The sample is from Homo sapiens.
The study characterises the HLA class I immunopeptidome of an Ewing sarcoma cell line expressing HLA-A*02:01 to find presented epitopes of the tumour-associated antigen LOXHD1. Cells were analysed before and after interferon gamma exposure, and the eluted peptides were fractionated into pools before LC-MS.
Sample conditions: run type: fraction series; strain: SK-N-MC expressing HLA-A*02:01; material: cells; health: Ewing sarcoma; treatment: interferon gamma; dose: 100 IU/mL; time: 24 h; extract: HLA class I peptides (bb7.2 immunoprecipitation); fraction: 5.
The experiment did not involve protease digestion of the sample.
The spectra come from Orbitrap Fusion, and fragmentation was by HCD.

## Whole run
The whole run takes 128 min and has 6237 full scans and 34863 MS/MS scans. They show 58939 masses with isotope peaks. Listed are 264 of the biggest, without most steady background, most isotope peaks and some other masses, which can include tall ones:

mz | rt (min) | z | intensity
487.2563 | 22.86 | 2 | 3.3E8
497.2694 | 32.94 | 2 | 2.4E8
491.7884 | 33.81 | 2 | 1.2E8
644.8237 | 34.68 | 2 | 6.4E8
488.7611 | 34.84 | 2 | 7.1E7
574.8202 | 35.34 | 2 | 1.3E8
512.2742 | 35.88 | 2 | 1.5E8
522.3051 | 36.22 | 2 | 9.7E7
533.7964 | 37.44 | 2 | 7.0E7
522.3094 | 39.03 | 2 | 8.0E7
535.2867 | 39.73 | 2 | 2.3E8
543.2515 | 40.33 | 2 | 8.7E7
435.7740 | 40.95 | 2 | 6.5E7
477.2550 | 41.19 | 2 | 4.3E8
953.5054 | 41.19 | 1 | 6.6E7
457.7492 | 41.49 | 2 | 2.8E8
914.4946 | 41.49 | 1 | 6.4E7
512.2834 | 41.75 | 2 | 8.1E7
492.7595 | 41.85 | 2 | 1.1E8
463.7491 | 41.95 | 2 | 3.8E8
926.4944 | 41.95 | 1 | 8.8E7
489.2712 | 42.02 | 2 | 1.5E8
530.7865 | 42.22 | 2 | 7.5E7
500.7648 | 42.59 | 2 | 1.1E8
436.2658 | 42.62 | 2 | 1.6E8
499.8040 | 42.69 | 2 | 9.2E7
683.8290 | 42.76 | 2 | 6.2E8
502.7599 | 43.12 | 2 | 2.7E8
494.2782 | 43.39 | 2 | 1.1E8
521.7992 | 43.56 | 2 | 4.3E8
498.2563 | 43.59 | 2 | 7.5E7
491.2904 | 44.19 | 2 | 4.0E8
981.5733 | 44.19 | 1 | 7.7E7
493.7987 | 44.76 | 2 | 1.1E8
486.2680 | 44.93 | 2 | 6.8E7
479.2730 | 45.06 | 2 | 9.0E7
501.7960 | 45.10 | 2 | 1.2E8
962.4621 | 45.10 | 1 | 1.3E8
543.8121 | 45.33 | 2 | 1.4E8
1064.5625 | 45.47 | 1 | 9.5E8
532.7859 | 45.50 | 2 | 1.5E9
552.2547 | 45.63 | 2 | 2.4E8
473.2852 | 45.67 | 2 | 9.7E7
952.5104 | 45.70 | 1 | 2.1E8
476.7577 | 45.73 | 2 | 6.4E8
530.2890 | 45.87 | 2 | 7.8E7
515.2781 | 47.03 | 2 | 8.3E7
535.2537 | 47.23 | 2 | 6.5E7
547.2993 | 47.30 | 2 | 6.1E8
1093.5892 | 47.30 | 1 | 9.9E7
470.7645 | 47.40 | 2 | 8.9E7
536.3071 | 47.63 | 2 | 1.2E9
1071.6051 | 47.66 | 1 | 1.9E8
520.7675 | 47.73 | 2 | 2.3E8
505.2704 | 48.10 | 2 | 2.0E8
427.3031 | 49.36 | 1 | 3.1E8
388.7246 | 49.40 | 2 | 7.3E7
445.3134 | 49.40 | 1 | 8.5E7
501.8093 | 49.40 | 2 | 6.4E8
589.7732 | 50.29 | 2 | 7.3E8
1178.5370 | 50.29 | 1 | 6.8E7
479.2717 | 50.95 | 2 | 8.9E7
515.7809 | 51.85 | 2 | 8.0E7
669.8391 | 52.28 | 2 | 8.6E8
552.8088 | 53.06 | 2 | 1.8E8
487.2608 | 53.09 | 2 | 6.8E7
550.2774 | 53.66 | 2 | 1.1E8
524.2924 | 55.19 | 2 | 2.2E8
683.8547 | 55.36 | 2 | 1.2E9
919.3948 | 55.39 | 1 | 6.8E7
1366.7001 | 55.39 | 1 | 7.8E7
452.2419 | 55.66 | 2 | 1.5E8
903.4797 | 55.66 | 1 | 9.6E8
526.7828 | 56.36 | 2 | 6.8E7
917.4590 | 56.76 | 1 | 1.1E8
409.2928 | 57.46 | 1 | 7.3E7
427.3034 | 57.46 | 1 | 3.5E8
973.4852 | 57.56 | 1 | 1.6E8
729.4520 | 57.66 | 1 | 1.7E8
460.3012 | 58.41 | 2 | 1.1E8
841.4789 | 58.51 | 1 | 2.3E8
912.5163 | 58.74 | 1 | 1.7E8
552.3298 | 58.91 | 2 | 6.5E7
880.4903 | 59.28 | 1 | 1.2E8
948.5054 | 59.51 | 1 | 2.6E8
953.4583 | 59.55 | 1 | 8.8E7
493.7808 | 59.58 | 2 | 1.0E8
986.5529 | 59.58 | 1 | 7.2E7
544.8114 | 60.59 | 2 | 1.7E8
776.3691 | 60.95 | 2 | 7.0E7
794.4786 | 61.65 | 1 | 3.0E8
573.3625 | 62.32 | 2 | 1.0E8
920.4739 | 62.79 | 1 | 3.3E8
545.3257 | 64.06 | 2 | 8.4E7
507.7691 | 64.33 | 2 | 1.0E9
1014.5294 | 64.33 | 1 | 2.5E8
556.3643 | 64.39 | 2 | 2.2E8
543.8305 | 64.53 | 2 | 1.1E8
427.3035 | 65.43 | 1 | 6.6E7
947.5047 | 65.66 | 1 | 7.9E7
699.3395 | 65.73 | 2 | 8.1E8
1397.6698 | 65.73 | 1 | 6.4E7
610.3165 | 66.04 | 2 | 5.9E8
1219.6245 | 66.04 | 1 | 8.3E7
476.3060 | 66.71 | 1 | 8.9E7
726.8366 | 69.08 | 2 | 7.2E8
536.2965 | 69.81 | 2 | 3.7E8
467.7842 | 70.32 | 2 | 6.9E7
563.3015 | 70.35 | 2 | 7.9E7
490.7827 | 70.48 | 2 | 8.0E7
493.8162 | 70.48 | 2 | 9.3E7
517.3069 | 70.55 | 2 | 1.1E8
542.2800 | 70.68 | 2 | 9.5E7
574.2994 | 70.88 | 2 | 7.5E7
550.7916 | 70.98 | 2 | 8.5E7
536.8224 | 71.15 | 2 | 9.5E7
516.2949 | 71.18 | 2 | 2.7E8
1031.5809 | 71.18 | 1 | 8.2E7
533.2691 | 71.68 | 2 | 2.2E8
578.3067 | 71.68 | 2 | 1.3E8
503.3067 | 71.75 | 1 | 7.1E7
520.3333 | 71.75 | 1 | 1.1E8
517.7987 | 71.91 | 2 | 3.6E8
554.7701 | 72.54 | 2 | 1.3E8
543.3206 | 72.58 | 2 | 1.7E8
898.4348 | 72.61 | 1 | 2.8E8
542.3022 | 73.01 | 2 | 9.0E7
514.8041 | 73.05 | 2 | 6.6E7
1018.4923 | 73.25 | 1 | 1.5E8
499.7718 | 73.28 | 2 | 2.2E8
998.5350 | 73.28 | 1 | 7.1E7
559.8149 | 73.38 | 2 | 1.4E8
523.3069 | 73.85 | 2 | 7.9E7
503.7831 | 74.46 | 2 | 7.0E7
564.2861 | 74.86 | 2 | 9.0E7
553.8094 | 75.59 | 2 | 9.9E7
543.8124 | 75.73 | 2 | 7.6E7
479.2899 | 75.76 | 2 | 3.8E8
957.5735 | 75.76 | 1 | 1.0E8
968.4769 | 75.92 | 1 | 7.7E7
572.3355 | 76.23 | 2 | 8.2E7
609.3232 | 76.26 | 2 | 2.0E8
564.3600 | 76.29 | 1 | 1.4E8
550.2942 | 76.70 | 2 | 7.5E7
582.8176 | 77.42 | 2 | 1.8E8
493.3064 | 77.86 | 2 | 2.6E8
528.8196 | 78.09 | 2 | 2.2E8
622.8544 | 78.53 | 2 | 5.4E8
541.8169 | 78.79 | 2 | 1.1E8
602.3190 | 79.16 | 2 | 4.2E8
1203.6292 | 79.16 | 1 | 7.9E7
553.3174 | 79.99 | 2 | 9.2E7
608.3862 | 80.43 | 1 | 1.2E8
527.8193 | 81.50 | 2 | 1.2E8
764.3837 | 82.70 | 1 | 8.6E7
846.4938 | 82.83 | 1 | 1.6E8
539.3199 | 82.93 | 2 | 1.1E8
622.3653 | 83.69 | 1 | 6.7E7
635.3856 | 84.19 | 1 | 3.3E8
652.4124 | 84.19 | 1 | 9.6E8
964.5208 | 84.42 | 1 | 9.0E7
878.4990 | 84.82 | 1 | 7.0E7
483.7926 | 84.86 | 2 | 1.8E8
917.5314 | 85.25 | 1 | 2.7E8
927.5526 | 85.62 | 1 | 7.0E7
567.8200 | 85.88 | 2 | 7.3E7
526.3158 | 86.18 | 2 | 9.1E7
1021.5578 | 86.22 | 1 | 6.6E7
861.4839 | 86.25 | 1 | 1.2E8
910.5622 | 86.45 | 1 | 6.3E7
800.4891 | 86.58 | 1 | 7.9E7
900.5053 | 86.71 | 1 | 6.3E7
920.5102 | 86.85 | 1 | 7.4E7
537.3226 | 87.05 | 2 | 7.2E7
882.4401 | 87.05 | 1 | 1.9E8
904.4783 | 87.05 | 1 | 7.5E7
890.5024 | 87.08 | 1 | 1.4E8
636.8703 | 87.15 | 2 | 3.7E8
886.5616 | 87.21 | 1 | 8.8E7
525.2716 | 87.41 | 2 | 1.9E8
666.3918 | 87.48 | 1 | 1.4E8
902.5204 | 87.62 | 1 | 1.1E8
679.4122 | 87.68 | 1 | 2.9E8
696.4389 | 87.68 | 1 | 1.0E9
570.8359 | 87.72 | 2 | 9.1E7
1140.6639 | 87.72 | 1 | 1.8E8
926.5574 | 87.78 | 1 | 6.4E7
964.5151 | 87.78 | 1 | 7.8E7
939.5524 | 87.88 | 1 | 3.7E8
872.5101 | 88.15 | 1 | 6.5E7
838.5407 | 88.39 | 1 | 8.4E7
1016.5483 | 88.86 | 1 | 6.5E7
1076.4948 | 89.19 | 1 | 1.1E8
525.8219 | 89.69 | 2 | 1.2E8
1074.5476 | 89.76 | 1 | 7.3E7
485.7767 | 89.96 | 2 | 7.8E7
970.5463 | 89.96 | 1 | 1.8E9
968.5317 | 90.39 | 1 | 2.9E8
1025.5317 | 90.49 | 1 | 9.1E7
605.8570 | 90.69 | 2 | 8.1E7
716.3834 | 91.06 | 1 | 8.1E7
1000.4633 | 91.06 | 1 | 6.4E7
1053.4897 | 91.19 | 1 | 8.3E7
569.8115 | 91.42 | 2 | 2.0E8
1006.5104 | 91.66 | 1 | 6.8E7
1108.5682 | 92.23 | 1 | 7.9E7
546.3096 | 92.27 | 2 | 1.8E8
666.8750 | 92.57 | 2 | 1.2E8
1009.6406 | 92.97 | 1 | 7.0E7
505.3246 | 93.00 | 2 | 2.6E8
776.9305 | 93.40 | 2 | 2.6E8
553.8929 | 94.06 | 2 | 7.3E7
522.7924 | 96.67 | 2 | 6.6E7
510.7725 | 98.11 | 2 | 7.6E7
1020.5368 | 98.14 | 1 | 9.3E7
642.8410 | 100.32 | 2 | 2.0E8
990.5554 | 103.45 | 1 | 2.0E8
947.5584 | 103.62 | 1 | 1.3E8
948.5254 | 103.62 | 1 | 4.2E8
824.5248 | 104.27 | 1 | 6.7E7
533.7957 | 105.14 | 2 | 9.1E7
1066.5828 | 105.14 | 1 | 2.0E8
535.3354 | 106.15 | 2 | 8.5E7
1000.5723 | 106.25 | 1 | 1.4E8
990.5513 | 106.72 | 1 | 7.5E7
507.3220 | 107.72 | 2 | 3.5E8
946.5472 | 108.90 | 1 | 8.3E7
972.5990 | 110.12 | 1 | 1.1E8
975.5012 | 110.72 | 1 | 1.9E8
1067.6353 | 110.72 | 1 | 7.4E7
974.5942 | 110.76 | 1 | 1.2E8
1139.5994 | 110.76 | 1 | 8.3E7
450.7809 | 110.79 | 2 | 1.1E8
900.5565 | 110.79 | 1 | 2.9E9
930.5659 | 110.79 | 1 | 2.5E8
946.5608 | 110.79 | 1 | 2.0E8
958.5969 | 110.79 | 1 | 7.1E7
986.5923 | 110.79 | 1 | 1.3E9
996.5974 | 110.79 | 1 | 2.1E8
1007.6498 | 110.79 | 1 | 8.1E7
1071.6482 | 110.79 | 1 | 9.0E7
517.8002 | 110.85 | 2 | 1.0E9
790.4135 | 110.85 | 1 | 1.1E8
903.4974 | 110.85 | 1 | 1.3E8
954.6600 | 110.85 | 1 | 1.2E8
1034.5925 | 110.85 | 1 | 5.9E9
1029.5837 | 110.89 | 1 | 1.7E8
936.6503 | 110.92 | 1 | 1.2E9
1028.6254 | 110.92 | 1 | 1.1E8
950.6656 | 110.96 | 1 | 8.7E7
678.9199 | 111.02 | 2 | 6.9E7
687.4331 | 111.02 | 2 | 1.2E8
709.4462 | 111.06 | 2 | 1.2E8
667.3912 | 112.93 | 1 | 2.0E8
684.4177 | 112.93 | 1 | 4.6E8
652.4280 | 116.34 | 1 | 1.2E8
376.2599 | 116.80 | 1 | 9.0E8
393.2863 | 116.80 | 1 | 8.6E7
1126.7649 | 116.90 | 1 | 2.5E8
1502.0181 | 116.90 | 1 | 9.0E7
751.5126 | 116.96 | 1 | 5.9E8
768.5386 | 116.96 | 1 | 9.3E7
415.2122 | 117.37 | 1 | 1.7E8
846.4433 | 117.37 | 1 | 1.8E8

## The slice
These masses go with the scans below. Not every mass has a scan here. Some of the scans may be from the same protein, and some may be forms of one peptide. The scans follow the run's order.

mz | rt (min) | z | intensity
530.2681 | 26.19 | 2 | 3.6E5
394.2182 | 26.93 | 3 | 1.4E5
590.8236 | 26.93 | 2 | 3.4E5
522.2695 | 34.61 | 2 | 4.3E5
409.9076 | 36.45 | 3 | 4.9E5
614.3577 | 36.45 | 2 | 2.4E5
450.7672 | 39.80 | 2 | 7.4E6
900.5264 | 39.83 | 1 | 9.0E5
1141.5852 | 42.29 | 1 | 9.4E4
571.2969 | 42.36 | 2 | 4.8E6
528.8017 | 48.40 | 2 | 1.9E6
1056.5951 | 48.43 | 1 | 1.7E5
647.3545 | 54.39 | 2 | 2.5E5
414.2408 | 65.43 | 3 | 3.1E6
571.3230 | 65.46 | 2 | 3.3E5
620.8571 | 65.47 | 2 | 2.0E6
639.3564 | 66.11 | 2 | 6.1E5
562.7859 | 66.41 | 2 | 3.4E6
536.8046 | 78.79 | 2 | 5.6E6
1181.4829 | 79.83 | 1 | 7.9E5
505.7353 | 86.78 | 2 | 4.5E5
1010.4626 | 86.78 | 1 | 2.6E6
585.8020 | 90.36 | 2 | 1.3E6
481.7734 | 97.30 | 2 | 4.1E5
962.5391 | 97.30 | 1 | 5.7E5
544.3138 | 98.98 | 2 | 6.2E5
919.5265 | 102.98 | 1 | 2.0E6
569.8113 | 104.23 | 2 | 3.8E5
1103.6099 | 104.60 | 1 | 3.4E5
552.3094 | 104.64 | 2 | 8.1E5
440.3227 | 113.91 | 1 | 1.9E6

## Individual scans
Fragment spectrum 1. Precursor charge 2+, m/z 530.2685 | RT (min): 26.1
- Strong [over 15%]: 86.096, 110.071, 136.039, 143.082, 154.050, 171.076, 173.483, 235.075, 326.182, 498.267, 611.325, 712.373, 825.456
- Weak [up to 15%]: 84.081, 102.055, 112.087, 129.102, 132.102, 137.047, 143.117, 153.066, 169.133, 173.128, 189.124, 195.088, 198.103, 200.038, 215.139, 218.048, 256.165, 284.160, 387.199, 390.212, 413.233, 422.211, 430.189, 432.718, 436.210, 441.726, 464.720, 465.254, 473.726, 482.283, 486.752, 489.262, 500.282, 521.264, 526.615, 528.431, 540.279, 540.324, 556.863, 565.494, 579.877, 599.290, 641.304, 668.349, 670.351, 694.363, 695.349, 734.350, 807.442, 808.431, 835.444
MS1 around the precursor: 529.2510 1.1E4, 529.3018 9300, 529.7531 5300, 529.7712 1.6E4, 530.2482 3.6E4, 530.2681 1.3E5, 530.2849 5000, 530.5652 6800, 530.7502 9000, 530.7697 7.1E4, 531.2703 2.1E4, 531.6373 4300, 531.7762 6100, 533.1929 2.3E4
Call: SM(+15.99)ITERHGL (99%)
Protein: Nuclear receptor subfamily 4 group A member 3 (NR4A3, Q92570)
Marked peaks: {"712.373": "y6", "825.456": "y7", "498.267": "p-CH4SO++", "235.075": "b2", "86.096": "immonium L/I", "110.071": "immonium H", "171.076": "b2-CH4SO", "611.325": "y5", "326.182": "y3", "482.283": "y4", "413.233": "y7++", "284.160": "b3-CH4SO", "734.350": "b6", "387.199": "int. TER", "189.124": "y2", "808.431": "y7-NH3", "112.087": "immonium R-NH3", "521.264": "p-H2O++", "694.363": "y6-H2O", "465.254": "y4-NH3", "807.442": "y7-H2O", "500.282": "int. ITER", "670.351": "b6-CH4SO", "195.088": "int. HG", "486.752": "y8++", "464.720": "b8++", "436.210": "b7++", "102.055": "immonium E", "215.139": "int. IT", "695.349": "y6-NH3", "132.102": "y1"}

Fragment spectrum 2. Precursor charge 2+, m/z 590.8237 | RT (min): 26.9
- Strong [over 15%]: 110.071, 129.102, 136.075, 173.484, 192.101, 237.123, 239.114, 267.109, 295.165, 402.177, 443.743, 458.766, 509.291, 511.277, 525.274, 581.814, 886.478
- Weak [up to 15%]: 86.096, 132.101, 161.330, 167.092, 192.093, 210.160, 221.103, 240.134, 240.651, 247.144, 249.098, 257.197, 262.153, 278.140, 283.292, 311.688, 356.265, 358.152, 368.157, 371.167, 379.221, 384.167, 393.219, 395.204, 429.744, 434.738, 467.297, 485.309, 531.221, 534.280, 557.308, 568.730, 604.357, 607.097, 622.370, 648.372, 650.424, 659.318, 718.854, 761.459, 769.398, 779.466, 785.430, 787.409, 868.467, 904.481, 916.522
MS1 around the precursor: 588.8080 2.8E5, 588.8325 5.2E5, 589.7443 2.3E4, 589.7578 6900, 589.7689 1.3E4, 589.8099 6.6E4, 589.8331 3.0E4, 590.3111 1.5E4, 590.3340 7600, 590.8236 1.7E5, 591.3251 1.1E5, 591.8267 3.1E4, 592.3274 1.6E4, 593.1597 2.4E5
Call: YTHEKKVYL (99%)
Protein: Nucleolar transcription factor 1 (UBTF, P17480)
Marked peaks: {"136.075": "immonium Y", "458.766": "y7++", "295.165": "y2", "110.071": "immonium H", "525.274": "b8++", "509.291": "y8++", "267.109": "int. HE", "886.478": "b7", "237.123": "a2", "402.177": "b3", "239.114": "int. TH", "443.743": "b7++", "581.814": "p-H2O++", "531.221": "b4", "916.522": "y7", "787.409": "b6", "384.167": "b3-H2O", "868.467": "b7-H2O", "779.466": "y6", "368.157": "int. THE", "650.424": "y5", "395.204": "int. HEK", "86.096": "immonium L/I", "257.197": "int. KK", "434.738": "b7-H2O++", "249.098": "int. HE-H2O", "659.318": "b5", "485.309": "int. EKKV", "221.103": "int. TH-H2O", "132.101": "y1", "761.459": "y6-H2O", "769.398": "b6-H2O", "356.265": "int. KKV"}

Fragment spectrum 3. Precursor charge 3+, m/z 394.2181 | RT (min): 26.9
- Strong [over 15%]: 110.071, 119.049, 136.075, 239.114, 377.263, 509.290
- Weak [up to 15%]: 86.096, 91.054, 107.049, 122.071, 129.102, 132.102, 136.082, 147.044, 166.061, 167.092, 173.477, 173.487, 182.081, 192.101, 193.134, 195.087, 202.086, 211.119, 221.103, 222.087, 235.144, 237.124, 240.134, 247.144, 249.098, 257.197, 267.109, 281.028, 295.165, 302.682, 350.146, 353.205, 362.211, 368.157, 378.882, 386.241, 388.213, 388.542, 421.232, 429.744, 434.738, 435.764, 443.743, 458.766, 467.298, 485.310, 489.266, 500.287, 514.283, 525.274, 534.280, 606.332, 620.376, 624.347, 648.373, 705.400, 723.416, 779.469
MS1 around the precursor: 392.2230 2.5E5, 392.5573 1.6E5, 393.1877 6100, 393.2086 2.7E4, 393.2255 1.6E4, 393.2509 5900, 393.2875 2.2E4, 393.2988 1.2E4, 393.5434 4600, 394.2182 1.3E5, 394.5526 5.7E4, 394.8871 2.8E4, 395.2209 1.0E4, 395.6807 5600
The same neutral mass as scan 2, at another charge and at about the same time. Shared peaks include that scan's b7++, b8++, y1, y2, y6, y7++ and y8++.
Call: YTHEKKVYL (99%)
Protein: Nucleolar transcription factor 1 (UBTF, P17480)
Marked peaks: {"136.075": "immonium Y", "509.290": "y8++", "110.071": "immonium H", "239.114": "int. TH", "86.096": "immonium L/I", "132.102": "y1", "388.542": "p-NH3+++", "458.766": "y7++", "525.274": "b8++", "295.165": "y2", "267.109": "int. HE", "443.743": "b7++", "388.213": "p-H2O+++", "237.124": "a2", "368.157": "int. THE", "221.103": "int. TH-H2O", "485.310": "int. EKKV", "249.098": "int. HE-H2O", "779.469": "y6", "257.197": "int. KK", "386.241": "int. EKK", "434.738": "b7-H2O++", "500.287": "y8-H2O++", "350.146": "int. THE-H2O", "211.119": "int. TH-CO"}

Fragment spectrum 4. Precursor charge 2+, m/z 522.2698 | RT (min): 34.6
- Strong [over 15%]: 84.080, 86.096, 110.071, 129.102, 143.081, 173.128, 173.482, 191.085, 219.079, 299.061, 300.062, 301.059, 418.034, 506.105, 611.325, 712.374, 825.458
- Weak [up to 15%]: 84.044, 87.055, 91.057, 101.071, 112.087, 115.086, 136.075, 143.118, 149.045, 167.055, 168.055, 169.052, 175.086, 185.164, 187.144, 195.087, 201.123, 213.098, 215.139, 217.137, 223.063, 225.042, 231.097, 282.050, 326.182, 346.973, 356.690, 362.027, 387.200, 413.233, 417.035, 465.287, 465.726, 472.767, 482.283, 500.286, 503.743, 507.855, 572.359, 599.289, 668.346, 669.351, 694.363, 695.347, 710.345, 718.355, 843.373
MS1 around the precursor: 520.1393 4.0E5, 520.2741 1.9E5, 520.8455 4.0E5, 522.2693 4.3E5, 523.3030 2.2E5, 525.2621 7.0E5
Relative to scan 1, this peptide measures about 16.00 Da lighter. Recurring here: scan 1's y3, y4, y5, y6, y7 and y7++. Shifted by that mass: scan 1's b2 to 219.079, b6 to 718.355.
Call: SMITERHGL (99%)
Protein: Nuclear receptor subfamily 4 group A member 3 (NR4A3, Q92570)
Marked peaks: {"86.096": "immonium L/I", "712.374": "y6", "825.458": "y7", "191.085": "a2", "219.079": "b2", "110.071": "immonium H", "611.325": "y5", "413.233": "y7++", "482.283": "y4", "187.144": "int. IT-CO", "326.182": "y3", "195.087": "int. HG", "84.044": "immonium E-H2O", "718.355": "b6", "387.200": "int. TER", "356.690": "y6++", "695.347": "y6-NH3", "231.097": "int. TE", "112.087": "immonium R-NH3", "215.139": "int. IT", "694.363": "y6-H2O", "500.286": "int. ITER"}

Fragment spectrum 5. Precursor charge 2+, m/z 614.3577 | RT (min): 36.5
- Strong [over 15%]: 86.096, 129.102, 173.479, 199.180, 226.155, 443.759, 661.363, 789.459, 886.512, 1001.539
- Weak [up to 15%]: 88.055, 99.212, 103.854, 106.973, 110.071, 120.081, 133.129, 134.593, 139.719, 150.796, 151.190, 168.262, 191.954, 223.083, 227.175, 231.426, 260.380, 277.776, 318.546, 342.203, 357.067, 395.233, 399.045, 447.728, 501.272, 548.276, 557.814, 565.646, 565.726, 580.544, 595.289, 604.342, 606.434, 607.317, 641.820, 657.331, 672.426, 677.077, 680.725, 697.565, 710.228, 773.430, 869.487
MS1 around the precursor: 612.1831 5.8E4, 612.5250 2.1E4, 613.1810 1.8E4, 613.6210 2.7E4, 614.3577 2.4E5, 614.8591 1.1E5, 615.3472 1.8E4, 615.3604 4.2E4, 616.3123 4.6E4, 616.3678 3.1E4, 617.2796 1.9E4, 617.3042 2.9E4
Call: LLDPKGSRQTL (99%)
Protein: Kinesin-like protein KIF13B (KIF13B, Q9NQT8)
Marked peaks: {"443.759": "y8++", "886.512": "y8", "661.363": "y6", "86.096": "immonium L/I", "789.459": "y7", "199.180": "a2", "226.155": "int. PK", "1001.539": "y9", "342.203": "b3", "557.814": "y10++", "501.272": "y9++", "227.175": "b2", "395.233": "y7++", "604.342": "y5", "869.487": "y8-NH3"}

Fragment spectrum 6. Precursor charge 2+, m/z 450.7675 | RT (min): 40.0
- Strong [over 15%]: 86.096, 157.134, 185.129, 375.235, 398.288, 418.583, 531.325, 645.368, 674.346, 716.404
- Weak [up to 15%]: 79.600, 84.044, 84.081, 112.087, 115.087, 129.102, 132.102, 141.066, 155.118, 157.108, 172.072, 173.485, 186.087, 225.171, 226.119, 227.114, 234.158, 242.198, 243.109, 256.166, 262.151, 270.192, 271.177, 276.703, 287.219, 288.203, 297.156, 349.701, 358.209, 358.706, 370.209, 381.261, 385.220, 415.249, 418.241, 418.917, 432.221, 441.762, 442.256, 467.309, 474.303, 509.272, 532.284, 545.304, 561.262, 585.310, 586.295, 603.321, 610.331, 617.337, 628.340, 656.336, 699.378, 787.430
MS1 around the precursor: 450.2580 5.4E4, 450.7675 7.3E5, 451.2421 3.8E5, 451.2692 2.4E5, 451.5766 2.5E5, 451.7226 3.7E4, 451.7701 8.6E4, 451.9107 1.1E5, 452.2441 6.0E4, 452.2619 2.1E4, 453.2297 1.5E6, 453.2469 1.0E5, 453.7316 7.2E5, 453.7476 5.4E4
Call: ALANGVSRI (99%)
Protein: RNA 3'-terminal phosphate cyclase (RTCA, O00442)
Marked peaks: {"716.404": "y7", "157.134": "a2", "86.096": "immonium L/I", "185.129": "b2", "645.368": "y6", "531.325": "y5", "375.235": "y3", "699.378": "y7-NH3", "442.256": "p-NH3++", "358.706": "y7++", "256.166": "b3", "441.762": "p-H2O++", "474.303": "y4", "385.220": "b8++", "112.087": "immonium R-NH3", "243.109": "int. ANG", "415.249": "y8++", "628.340": "y6-NH3", "186.087": "int. AN", "349.701": "y7-H2O++", "270.192": "y2-H2O", "172.072": "int. NG", "132.102": "y1", "271.177": "y2-NH3", "370.209": "b4", "288.203": "y2", "509.272": "b6-NH3", "358.209": "y3-NH3"}

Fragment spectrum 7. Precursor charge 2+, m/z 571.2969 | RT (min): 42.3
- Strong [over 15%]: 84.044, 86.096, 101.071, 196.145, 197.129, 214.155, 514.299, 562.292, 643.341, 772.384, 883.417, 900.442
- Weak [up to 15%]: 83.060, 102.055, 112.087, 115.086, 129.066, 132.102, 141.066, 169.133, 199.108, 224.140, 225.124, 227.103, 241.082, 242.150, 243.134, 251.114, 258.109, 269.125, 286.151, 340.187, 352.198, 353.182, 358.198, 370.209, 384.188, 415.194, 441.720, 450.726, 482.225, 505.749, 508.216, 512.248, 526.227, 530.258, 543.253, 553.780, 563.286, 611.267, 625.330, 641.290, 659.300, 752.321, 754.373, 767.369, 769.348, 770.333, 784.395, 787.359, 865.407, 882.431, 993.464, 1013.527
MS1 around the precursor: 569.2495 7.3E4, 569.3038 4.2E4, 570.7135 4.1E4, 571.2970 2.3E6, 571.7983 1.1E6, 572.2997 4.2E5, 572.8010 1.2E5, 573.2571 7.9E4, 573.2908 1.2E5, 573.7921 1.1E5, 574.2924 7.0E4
Call: QLQEERPEL (99%)
Protein: Nucleolar transcription factor 1 (UBTF, P17480)
Marked peaks: {"562.292": "p-H2O++", "900.442": "y7", "772.384": "y6", "643.341": "y5", "101.071": "a1", "514.299": "y4", "84.044": "immonium E-H2O", "214.155": "a2", "86.096": "immonium L/I", "883.417": "y7-NH3", "358.198": "y3", "353.182": "b3-NH3", "224.140": "b2-H2O", "242.150": "b2", "227.103": "int. PE", "767.369": "b6-NH3", "225.124": "b2-NH3", "441.720": "y7-H2O++", "505.749": "b8++", "882.431": "y7-H2O", "754.373": "y6-H2O", "993.464": "b8-NH3", "199.108": "int. PE-CO", "132.102": "y1", "1013.527": "y8", "258.109": "int. QE", "112.087": "immonium R-NH3", "482.225": "b4-NH3", "450.726": "y7++", "352.198": "b3-H2O", "784.395": "b6", "625.330": "y5-H2O", "415.194": "int. EER", "243.134": "y2-H2O", "512.248": "int. EERP", "611.267": "b5-NH3", "286.151": "int. ER", "384.188": "b6-NH3++", "543.253": "int. QEER", "340.187": "y3-H2O", "102.055": "immonium E", "370.209": "b3"}

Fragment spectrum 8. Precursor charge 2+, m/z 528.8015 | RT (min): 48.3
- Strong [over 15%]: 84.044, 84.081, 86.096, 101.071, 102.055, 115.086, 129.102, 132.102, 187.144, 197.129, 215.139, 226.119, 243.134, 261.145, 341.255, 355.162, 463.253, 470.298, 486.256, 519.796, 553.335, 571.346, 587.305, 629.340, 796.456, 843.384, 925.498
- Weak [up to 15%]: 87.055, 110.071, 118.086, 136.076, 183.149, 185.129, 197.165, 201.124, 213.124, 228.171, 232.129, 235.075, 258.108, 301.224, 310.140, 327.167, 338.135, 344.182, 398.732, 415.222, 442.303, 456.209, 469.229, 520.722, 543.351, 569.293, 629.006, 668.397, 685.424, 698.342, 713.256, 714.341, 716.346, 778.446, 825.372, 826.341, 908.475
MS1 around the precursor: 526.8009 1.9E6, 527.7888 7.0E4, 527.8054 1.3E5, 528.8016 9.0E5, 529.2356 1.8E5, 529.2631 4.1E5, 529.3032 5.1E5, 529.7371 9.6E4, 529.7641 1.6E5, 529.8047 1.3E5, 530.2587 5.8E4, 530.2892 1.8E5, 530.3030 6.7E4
Call: KVLETPQEI (99%)
Protein: RNA cytidine acetyltransferase (NAT10, Q9H0A0)
Marked peaks: {"86.096": "immonium L/I", "571.346": "b5", "796.456": "b7", "925.498": "b8", "132.102": "y1", "243.134": "y2-H2O", "84.081": "immonium K-NH3", "463.253": "b8++", "470.298": "b4", "486.256": "y4", "226.119": "int. PQ", "587.305": "y5", "84.044": "immonium E-H2O", "519.796": "p-H2O++", "102.055": "immonium E", "553.335": "b5-H2O", "355.162": "int. PQE", "101.071": "immonium Q", "341.255": "b3", "261.145": "y2", "456.209": "int. ETPQ", "698.342": "y6-H2O", "469.229": "y4-NH3", "778.446": "b7-H2O", "398.732": "b7++", "908.475": "b8-NH3", "228.171": "b2", "344.182": "int. LET", "716.346": "y6", "543.351": "a5", "668.397": "b6", "569.293": "y5-H2O", "258.108": "int. QE", "442.303": "a4", "327.167": "int. TPQ"}

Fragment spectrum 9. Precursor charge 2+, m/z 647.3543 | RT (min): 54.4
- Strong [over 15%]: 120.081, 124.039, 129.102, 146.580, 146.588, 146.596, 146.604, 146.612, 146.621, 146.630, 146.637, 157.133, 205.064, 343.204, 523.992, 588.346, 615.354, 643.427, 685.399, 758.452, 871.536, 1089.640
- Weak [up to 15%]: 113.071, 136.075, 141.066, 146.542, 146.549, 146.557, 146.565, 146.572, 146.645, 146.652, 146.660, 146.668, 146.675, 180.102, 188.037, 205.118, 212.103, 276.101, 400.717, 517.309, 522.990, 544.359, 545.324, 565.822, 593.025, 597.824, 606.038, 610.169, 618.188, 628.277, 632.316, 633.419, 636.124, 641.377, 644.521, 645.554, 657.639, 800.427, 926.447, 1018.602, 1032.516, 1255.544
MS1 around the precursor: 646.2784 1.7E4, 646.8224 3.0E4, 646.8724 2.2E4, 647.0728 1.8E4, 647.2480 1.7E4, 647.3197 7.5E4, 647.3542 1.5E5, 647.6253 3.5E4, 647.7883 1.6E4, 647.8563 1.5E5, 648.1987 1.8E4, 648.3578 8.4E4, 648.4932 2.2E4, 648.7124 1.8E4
Call: GM(+15.99)AFLDKRLQV (99%)
Protein: Atlastin-3 (ATL3, Q6DD88)
Marked peaks: {"615.354": "p-CH4SO++", "643.427": "y5", "205.064": "b2", "758.452": "y6", "1089.640": "y9", "871.536": "y7", "120.081": "immonium F", "1018.602": "y8", "276.101": "b3", "545.324": "y9++", "212.103": "b3-CH4SO", "141.066": "b2-CH4SO"}

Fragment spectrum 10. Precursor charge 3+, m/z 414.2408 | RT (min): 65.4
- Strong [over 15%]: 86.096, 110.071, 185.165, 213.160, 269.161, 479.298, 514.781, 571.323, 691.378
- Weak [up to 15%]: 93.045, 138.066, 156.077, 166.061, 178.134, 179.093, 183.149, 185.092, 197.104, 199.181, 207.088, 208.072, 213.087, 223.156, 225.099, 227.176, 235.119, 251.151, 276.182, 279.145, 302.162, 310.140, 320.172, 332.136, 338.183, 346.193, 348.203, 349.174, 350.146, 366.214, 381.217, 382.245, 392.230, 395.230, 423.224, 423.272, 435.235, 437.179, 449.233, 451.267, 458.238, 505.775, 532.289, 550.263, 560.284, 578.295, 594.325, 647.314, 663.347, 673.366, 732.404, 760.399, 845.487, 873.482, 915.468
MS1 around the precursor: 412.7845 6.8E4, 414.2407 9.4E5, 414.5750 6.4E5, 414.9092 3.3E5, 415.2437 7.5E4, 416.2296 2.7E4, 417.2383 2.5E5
Call: VLLSHPDPLHL (99%)
Protein: Cleavage and polyadenylation specificity factor subunit 2 (CPSF2, Q9P2I0)
Marked peaks: {"514.781": "y9++", "110.071": "immonium H", "571.323": "y10++", "185.165": "a2", "269.161": "y2", "691.378": "y6", "86.096": "immonium L/I", "213.160": "b2", "479.298": "y4", "225.099": "int. SH", "458.238": "y8++", "338.183": "int. LSH", "213.087": "int. PD", "320.172": "int. LSH-H2O", "251.151": "y2-H2O", "560.284": "int. PDPLH", "505.775": "y9-H2O++", "197.104": "int. SH-CO", "346.193": "y6++", "449.233": "y8-H2O++", "348.203": "int. PLH", "310.140": "int. PDP", "199.181": "int. LL-CO", "423.224": "int. PDPL", "451.267": "int. LLSH", "437.179": "int. SHPD", "594.325": "y5", "350.146": "int. HPD", "235.119": "int. HP", "915.468": "y8", "207.088": "int. SH-H2O", "185.092": "int. PD-CO", "382.245": "y3", "435.235": "int. LSHP", "227.176": "int. LL", "673.366": "y6-H2O", "381.217": "y10+++"}

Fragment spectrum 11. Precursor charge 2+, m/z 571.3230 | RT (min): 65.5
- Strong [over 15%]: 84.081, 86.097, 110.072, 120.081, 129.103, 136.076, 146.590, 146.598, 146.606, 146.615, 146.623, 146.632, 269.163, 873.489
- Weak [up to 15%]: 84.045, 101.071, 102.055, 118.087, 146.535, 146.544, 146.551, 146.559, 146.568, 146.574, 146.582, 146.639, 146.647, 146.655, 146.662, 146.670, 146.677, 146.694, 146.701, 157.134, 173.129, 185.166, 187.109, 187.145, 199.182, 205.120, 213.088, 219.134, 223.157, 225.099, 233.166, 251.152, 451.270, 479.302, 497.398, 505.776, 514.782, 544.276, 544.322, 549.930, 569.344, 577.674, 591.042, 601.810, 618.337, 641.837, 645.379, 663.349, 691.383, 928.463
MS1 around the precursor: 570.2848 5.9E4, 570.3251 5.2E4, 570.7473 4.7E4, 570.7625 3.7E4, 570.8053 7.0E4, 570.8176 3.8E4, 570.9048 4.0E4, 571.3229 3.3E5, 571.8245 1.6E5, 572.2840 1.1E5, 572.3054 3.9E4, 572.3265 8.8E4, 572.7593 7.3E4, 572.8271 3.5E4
Compared with scan 10, the neutral mass is about 99.07 Da lighter. Recurring here: that scan's y2, y4, y6 and y9++.
Call: LLSHPDPLHL (65%) or other (35%)
Protein: Cleavage and polyadenylation specificity factor subunit 2 (CPSF2, Q9P2I0), if the peptide is right
Marked peaks: {"86.097": "immonium L/I", "110.072": "immonium H", "269.163": "y2", "873.489": "b8", "691.383": "y6", "479.302": "y4", "251.152": "y2-H2O", "199.182": "a2", "663.349": "b6", "451.270": "b4", "514.782": "y9++", "505.776": "b9++"}

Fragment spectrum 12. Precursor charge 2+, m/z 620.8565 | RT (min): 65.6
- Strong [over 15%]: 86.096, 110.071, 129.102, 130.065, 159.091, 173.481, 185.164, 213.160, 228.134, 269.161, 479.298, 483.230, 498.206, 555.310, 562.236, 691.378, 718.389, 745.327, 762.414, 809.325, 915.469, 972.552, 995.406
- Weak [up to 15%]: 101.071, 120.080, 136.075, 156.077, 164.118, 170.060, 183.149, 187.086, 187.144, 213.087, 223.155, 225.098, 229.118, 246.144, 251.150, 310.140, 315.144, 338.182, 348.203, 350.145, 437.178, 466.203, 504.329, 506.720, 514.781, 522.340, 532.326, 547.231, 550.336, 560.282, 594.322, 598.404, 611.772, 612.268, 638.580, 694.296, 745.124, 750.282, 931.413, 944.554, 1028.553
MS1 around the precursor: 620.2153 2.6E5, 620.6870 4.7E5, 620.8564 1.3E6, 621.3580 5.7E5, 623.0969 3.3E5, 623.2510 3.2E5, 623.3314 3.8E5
The same neutral mass as scan 10, at another charge and at about the same time. Recurring here: scan 10's b2, y2, y4, y5, y6, y8 and y9++.
Call: VLLSHPDPLHL (99%)
Protein: Cleavage and polyadenylation specificity factor subunit 2 (CPSF2, Q9P2I0)
Marked peaks: {"110.071": "immonium H", "269.161": "y2", "691.378": "y6", "972.552": "b9", "762.414": "b7", "479.298": "y4", "86.096": "immonium L/I", "213.160": "b2", "185.164": "a2", "915.469": "y8", "555.310": "b10++", "1028.553": "y9", "550.336": "b5", "522.340": "a5", "225.098": "int. SH", "251.150": "y2-H2O", "944.554": "a9", "514.781": "y9++", "348.203": "int. PLH", "310.140": "int. PDP", "560.282": "int. PDPLH", "532.326": "b5-H2O", "213.087": "int. PD", "338.182": "int. LSH", "594.322": "y5", "350.145": "int. HPD", "437.178": "int. SHPD"}

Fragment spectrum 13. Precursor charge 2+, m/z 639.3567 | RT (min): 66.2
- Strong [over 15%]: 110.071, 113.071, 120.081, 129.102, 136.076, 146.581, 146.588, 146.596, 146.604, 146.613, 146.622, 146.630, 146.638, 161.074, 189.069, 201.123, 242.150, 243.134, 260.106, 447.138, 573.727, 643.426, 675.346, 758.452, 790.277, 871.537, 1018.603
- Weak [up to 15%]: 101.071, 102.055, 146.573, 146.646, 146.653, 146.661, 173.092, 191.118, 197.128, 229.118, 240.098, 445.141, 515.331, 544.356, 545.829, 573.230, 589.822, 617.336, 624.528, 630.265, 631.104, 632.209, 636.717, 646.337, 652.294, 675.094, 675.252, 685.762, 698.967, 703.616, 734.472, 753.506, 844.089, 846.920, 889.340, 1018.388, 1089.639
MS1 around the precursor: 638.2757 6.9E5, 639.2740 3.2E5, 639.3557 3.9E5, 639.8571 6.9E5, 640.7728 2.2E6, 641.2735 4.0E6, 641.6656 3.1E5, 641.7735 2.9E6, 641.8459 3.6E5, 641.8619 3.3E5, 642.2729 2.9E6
Against scan 9, this peptide measures about 16.00 Da lighter. The peaks in common include scan 9's y5, y6, y7, y8 and y9. Moved by the same mass: scan 9's b2 to 189.069, b3 to 260.106.
Call: GMAFLDKRLQV (99%)
Protein: Atlastin-3 (ATL3, Q6DD88)
Marked peaks: {"120.081": "immonium F", "643.426": "y5", "189.069": "b2", "871.537": "y7", "758.452": "y6", "260.106": "b3", "1018.603": "y8", "161.074": "a2", "1089.639": "y9", "229.118": "y2-NH3", "101.071": "immonium Q", "515.331": "y4"}

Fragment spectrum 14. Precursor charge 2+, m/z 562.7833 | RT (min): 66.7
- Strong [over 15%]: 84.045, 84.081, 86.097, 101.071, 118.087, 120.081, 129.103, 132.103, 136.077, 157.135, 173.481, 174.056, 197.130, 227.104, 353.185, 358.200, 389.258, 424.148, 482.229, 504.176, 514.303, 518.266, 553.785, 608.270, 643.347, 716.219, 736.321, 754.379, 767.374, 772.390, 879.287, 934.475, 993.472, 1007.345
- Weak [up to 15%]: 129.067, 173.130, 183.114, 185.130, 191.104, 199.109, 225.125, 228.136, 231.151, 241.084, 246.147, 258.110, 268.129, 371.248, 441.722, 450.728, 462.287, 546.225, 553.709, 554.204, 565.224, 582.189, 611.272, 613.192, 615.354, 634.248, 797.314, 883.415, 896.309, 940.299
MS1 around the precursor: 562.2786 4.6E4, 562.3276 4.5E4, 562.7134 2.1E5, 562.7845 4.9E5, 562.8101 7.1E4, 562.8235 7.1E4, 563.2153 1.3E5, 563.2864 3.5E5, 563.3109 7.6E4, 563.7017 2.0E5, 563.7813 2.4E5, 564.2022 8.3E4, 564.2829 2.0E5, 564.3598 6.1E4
Against scan 7, this peptide measures about 17.03 Da lighter. Recurring here: that scan's y1, y3, y4, y5, y6 and y7++. Shifted by that mass: scan 7's b2 to 225.125, b3 to 353.185, b6 to 767.374.
Call: (-17.03)-QLQEERPEL (99%)
Protein: Nucleolar transcription factor 1 (UBTF, P17480)
Marked peaks: {"86.097": "immonium L/I", "772.390": "y6", "514.303": "y4", "643.347": "y5", "84.045": "a1", "353.185": "b3", "101.071": "immonium Q", "358.200": "y3", "767.374": "b6", "197.130": "a2", "553.785": "p-H2O++", "227.104": "int. PE", "132.103": "y1", "993.472": "b8", "754.379": "y6-H2O", "482.229": "b4", "450.728": "y7++", "611.272": "b5", "883.415": "y7-NH3", "225.125": "b2", "441.722": "y7-H2O++", "199.109": "int. PE-CO", "258.110": "int. QE"}

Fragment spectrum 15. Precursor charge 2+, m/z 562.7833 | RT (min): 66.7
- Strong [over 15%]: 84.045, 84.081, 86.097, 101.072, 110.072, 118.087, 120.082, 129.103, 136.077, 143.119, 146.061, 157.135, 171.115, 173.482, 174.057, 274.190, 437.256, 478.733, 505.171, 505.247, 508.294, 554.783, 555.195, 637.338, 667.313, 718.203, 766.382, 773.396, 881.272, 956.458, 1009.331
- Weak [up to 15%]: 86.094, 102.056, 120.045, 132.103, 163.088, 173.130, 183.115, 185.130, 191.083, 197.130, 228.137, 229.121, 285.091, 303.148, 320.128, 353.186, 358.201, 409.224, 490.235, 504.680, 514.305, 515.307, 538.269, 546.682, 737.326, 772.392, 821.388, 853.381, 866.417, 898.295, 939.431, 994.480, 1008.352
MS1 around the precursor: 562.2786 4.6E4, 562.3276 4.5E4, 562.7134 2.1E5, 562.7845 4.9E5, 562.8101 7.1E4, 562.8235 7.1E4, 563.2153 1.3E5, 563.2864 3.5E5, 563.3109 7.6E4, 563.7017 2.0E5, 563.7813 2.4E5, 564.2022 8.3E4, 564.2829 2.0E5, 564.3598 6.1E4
Call: (-17.03)-QLQEERPEL (50%) or APPSTAPSGPGSV (15%) or other (35%)
Another sequence also explains some of the peaks.
Protein: Nucleolar transcription factor 1 (UBTF, P17480), if the peptide is right
Marked peaks for the leading candidate: {"86.097": "immonium L/I", "84.045": "a1", "101.072": "immonium Q", "197.130": "a2", "514.305": "y4", "772.392": "y6", "353.186": "b3", "102.056": "immonium E", "358.201": "y3", "132.103": "y1"}

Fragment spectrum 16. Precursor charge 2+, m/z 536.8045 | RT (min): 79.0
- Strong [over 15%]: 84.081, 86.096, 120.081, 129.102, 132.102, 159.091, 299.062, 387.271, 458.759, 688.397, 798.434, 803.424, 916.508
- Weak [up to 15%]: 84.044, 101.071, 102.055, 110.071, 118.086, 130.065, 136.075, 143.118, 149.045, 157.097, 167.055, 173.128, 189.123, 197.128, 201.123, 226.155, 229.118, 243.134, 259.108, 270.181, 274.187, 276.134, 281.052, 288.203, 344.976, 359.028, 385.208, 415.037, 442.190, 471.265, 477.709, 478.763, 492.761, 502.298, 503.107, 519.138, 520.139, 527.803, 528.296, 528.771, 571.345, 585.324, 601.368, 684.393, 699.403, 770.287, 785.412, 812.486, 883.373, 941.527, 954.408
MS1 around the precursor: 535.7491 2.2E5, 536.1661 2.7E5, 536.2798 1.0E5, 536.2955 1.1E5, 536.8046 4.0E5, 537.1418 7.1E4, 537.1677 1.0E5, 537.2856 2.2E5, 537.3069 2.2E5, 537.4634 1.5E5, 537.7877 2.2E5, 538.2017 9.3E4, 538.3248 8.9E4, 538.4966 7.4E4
Call: GVLDSVDVRL (99%)
Protein: Carbohydrate sulfotransferase 14 (CHST14, Q8NCH0)
Marked peaks: {"86.096": "immonium L/I", "129.102": "a2", "803.424": "y7", "688.397": "y6", "387.271": "y3", "916.508": "y8", "132.102": "y1", "458.759": "y8++", "157.097": "b2", "502.298": "y4", "229.118": "int. LD", "527.803": "p-H2O++", "201.123": "int. LD-CO", "601.368": "y5", "270.181": "b3", "288.203": "y2", "385.208": "b4"}

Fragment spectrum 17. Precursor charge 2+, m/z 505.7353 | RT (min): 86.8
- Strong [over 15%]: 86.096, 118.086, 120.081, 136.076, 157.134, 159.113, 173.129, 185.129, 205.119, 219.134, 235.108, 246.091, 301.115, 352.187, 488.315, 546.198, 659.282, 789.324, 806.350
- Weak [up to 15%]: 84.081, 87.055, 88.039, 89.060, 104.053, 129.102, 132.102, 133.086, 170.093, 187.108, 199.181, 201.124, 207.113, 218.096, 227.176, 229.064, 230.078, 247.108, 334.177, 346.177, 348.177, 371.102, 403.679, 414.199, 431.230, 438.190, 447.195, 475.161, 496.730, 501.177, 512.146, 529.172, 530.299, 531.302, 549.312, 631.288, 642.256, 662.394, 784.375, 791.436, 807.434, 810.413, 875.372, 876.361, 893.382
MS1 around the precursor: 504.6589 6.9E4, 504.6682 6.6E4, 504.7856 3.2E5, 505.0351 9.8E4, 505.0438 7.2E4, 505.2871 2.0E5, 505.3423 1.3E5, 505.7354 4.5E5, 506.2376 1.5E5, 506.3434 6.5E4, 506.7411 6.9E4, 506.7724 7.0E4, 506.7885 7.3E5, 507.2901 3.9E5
Call: NMNDAIFSV (99%)
Protein: Jerky protein homolog (JRK, O75564)
Marked peaks: {"120.081": "immonium F", "205.119": "y2", "118.086": "y1", "86.096": "immonium L/I", "659.282": "b6", "157.134": "int. AI-CO", "806.350": "b7", "352.187": "y3", "546.198": "b5", "789.324": "b7-NH3", "185.129": "int. AI", "301.115": "int. NDA", "235.108": "int. FS", "246.091": "b2", "642.256": "b6-NH3", "496.730": "p-H2O++", "207.113": "int. FS-CO", "230.078": "int. ND", "529.172": "b5-NH3", "893.382": "b8", "475.161": "b4", "218.096": "a2", "88.039": "immonium D", "187.108": "y2-H2O", "876.361": "b8-NH3", "104.053": "immonium M", "875.372": "b8-H2O", "414.199": "int. NDAI", "87.055": "a1", "229.064": "b2-NH3", "334.177": "y3-H2O", "631.288": "a6"}

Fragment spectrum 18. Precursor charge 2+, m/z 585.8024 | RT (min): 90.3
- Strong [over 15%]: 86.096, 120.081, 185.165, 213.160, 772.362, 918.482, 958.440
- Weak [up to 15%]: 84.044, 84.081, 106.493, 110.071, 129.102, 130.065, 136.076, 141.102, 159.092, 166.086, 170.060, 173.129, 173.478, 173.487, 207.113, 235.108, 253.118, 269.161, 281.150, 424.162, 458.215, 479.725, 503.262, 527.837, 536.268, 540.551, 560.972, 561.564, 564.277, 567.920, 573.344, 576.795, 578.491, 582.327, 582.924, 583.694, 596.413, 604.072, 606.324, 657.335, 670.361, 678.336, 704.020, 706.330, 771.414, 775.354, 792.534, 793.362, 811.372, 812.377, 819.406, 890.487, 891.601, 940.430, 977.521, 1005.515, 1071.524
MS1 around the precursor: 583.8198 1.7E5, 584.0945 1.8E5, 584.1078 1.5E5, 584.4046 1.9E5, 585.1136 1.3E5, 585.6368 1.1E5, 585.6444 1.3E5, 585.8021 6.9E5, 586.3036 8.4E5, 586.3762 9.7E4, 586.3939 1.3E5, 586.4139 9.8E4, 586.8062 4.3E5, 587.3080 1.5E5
Call: unassigned

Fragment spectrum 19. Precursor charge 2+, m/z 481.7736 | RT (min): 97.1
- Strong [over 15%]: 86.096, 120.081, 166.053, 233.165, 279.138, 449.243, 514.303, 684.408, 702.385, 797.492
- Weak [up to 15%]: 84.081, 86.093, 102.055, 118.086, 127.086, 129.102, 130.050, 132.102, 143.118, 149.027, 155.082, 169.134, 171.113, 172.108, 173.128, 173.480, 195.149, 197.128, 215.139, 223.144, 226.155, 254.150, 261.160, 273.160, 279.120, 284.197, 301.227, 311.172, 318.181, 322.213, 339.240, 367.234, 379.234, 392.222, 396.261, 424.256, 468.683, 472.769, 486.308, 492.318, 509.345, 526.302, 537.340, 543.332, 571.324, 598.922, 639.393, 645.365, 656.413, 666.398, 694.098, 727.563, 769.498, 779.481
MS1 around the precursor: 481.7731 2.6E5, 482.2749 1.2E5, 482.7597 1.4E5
Call: FLGPVGLIM(+15.99) (99%)
Protein: 1-acyl-sn-glycerol-3-phosphate acyltransferase beta (AGPAT2, O15120)
Marked peaks: {"166.053": "y1", "86.096": "immonium L/I", "120.081": "immonium F", "279.138": "y2", "797.492": "b8", "233.165": "a2", "449.243": "y4", "684.408": "b7", "514.303": "b5", "702.385": "y7", "169.134": "int. PV-CO", "261.160": "b2", "254.150": "int. GPV", "571.324": "b6", "486.308": "a5", "155.082": "int. GP", "318.181": "b3", "656.413": "a7", "367.234": "int. LGPV", "769.498": "a8", "197.128": "int. PV", "215.139": "y2-CH4SO", "127.086": "int. GP-CO", "284.197": "int. GLI", "645.365": "y6", "311.172": "int. GPVG", "392.222": "y3", "666.398": "b7-H2O", "779.481": "b8-H2O", "143.118": "int. LG-CO", "543.332": "a6", "102.055": "y1-CH4SO", "171.113": "int. LG", "472.769": "p-H2O++"}

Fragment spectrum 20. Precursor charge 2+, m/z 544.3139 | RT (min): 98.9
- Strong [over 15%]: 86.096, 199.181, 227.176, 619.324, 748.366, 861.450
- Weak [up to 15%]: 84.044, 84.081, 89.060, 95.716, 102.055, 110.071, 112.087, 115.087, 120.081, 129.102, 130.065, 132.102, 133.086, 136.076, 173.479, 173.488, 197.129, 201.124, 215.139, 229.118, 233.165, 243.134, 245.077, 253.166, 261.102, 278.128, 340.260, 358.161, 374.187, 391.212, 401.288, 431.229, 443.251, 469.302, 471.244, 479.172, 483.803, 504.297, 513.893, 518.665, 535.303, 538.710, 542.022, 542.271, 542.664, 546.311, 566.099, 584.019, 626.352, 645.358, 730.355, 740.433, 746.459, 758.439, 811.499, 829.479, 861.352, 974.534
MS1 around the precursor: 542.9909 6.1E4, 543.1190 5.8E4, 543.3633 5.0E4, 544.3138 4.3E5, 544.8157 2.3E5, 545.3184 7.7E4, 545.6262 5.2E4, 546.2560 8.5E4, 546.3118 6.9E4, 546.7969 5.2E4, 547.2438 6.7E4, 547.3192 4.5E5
Call: LLLEDLIRC (99%)
Protein: Mediator of RNA polymerase II transcription subunit 12 (MED12, Q93074)
Marked peaks: {"86.096": "immonium L/I", "861.450": "y7", "199.181": "a2", "227.176": "b2", "748.366": "y6", "619.324": "y5", "504.297": "y4", "358.161": "int. LED", "974.534": "y8", "483.803": "b8++", "243.134": "int. LE", "278.128": "y2", "215.139": "int. LE-CO", "431.229": "y7++", "391.212": "y3", "340.260": "b3", "245.077": "int. ED", "84.044": "immonium E-H2O", "261.102": "y2-NH3", "112.087": "immonium R-NH3", "229.118": "int. DL", "471.244": "int. LLED", "102.055": "immonium E", "730.355": "y6-H2O", "469.302": "b4", "535.303": "p-H2O++", "374.187": "y3-NH3", "201.124": "int. DL-CO"}

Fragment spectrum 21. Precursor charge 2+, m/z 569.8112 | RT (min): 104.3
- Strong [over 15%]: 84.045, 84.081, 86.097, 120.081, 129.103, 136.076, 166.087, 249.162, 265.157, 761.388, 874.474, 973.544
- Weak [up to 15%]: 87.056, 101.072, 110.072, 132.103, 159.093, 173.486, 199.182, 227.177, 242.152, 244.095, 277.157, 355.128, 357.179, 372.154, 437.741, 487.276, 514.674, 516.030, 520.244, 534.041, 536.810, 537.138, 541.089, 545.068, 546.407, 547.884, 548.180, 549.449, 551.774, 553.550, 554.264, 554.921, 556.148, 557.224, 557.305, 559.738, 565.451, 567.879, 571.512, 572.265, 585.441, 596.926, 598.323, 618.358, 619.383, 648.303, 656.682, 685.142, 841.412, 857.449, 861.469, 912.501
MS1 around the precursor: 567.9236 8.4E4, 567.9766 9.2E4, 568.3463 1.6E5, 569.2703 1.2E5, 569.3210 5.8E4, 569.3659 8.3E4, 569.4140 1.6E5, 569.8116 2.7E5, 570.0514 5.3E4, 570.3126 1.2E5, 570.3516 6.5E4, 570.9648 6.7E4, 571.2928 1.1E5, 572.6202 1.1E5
Call: YLQDQLIVF (80%) or NEQLYILVF (15%)
Another sequence also explains some of the peaks.
Protein: RNA 3'-terminal phosphate cyclase (RTCA, O00442), if the peptide is right
Marked peaks for the leading candidate: {"86.097": "immonium L/I", "120.081": "immonium F", "874.474": "b7", "166.087": "y1", "265.157": "y2", "136.076": "immonium Y", "973.544": "b8", "84.045": "immonium Q-NH3", "761.388": "b6", "249.162": "a2", "244.095": "int. QD", "277.157": "b2", "199.182": "int. LI-CO", "648.303": "b5", "101.072": "immonium Q", "242.152": "int. LQ", "227.177": "int. LI", "357.179": "int. LQD", "857.449": "b7-NH3", "520.244": "b4", "372.154": "int. QDQ", "619.383": "y5"}

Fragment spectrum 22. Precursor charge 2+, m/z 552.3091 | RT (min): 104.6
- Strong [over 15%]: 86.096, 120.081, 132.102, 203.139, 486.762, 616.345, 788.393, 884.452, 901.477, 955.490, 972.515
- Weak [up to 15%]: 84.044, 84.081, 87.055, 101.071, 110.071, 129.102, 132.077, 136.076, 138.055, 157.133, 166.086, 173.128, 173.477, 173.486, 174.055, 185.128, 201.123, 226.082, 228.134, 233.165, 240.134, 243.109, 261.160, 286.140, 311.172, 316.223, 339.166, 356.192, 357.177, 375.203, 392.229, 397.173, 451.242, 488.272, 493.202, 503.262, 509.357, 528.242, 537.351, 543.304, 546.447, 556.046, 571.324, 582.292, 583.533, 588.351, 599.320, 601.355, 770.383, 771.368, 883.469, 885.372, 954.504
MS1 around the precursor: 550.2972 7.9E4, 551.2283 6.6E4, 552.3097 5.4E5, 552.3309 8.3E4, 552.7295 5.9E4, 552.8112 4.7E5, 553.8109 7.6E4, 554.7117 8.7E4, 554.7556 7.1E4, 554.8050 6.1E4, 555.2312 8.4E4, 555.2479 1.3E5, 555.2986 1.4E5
Call: FLNQLGDLAL (99%)
Protein: RNA cytidine acetyltransferase (NAT10, Q9H0A0)
Marked peaks: {"86.096": "immonium L/I", "132.102": "y1", "901.477": "b8", "972.515": "b9", "203.139": "y2", "788.393": "b7", "120.081": "immonium F", "616.345": "b5", "884.452": "b8-NH3", "955.490": "b9-NH3", "233.165": "a2", "488.272": "y5", "243.109": "int. NQ", "503.262": "b4", "286.140": "int. LGD", "261.160": "b2", "357.177": "int. GDLA", "771.368": "b7-NH3", "599.320": "b5-NH3", "601.355": "y6", "356.192": "int. LNQ", "84.044": "immonium Q-NH3", "185.128": "y2-H2O", "375.203": "b3", "954.504": "b9-H2O", "543.304": "p-H2O++", "87.055": "immonium N", "228.134": "int. LN", "883.469": "b8-H2O", "588.351": "a5", "101.071": "immonium Q", "770.383": "b7-H2O", "316.223": "y3"}

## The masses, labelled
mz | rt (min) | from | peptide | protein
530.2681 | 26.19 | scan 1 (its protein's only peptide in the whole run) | SM(+15.99)ITERHGL | NR4A3 (rests on one peptide)
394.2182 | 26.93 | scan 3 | YTHEKKVYL | UBTF
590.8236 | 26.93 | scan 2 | YTHEKKVYL | UBTF
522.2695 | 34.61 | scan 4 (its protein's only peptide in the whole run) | SMITERHGL | NR4A3 (rests on one peptide)
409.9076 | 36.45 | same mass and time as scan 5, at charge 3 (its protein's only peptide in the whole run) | LLDPKGSRQTL | KIF13B (rests on one peptide)
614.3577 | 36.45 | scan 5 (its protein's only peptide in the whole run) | LLDPKGSRQTL | KIF13B (rests on one peptide)
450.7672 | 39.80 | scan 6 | ALANGVSRI | RTCA
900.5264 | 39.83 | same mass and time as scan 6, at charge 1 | ALANGVSRI | RTCA
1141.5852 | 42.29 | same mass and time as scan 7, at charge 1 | QLQEERPEL | UBTF
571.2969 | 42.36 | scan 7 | QLQEERPEL | UBTF
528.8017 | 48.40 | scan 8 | KVLETPQEI | NAT10
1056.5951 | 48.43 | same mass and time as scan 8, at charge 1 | KVLETPQEI | NAT10
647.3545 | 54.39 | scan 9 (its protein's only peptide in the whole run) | GM(+15.99)AFLDKRLQV | ATL3 (rests on one peptide)
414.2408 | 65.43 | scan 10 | VLLSHPDPLHL | CPSF2
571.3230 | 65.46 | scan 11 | LLSHPDPLHL (uncertain) | CPSF2, if the peptide is right
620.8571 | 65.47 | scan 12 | VLLSHPDPLHL | CPSF2
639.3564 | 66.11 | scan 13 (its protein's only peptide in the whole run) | GMAFLDKRLQV | ATL3 (rests on one peptide)
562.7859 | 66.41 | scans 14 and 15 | (-17.03)-QLQEERPEL | UBTF
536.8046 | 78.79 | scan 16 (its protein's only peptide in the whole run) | GVLDSVDVRL | CHST14 (rests on one peptide)
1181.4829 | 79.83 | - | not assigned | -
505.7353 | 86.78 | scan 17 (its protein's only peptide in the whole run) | NMNDAIFSV | JRK (rests on one peptide)
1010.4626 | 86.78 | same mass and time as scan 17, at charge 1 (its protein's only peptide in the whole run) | NMNDAIFSV | JRK (rests on one peptide)
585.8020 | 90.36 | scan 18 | not assigned | -
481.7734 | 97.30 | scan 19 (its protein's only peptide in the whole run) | FLGPVGLIM(+15.99) | AGPAT2 (rests on one peptide)
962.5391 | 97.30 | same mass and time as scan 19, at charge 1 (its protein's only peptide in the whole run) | FLGPVGLIM(+15.99) | AGPAT2 (rests on one peptide)
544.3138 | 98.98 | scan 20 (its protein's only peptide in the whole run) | LLLEDLIRC | MED12 (rests on one peptide)
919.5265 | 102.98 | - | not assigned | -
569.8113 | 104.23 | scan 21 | YLQDQLIVF (uncertain) | RTCA, if the peptide is right
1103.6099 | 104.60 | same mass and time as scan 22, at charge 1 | FLNQLGDLAL | NAT10
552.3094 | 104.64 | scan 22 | FLNQLGDLAL | NAT10
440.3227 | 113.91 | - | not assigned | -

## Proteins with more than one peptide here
- Scans 2, 3, 7 and 14: 2 peptides of Nucleolar transcription factor 1 (UBTF, P17480). These scans cover residues 207-215 and 424-432 of its 764 residues. Scan 15 may belong here too.
- Scans 8 and 22: 2 peptides of RNA cytidine acetyltransferase (NAT10, Q9H0A0). These scans cover residues 662-670 and 850-859 of its 1025 residues.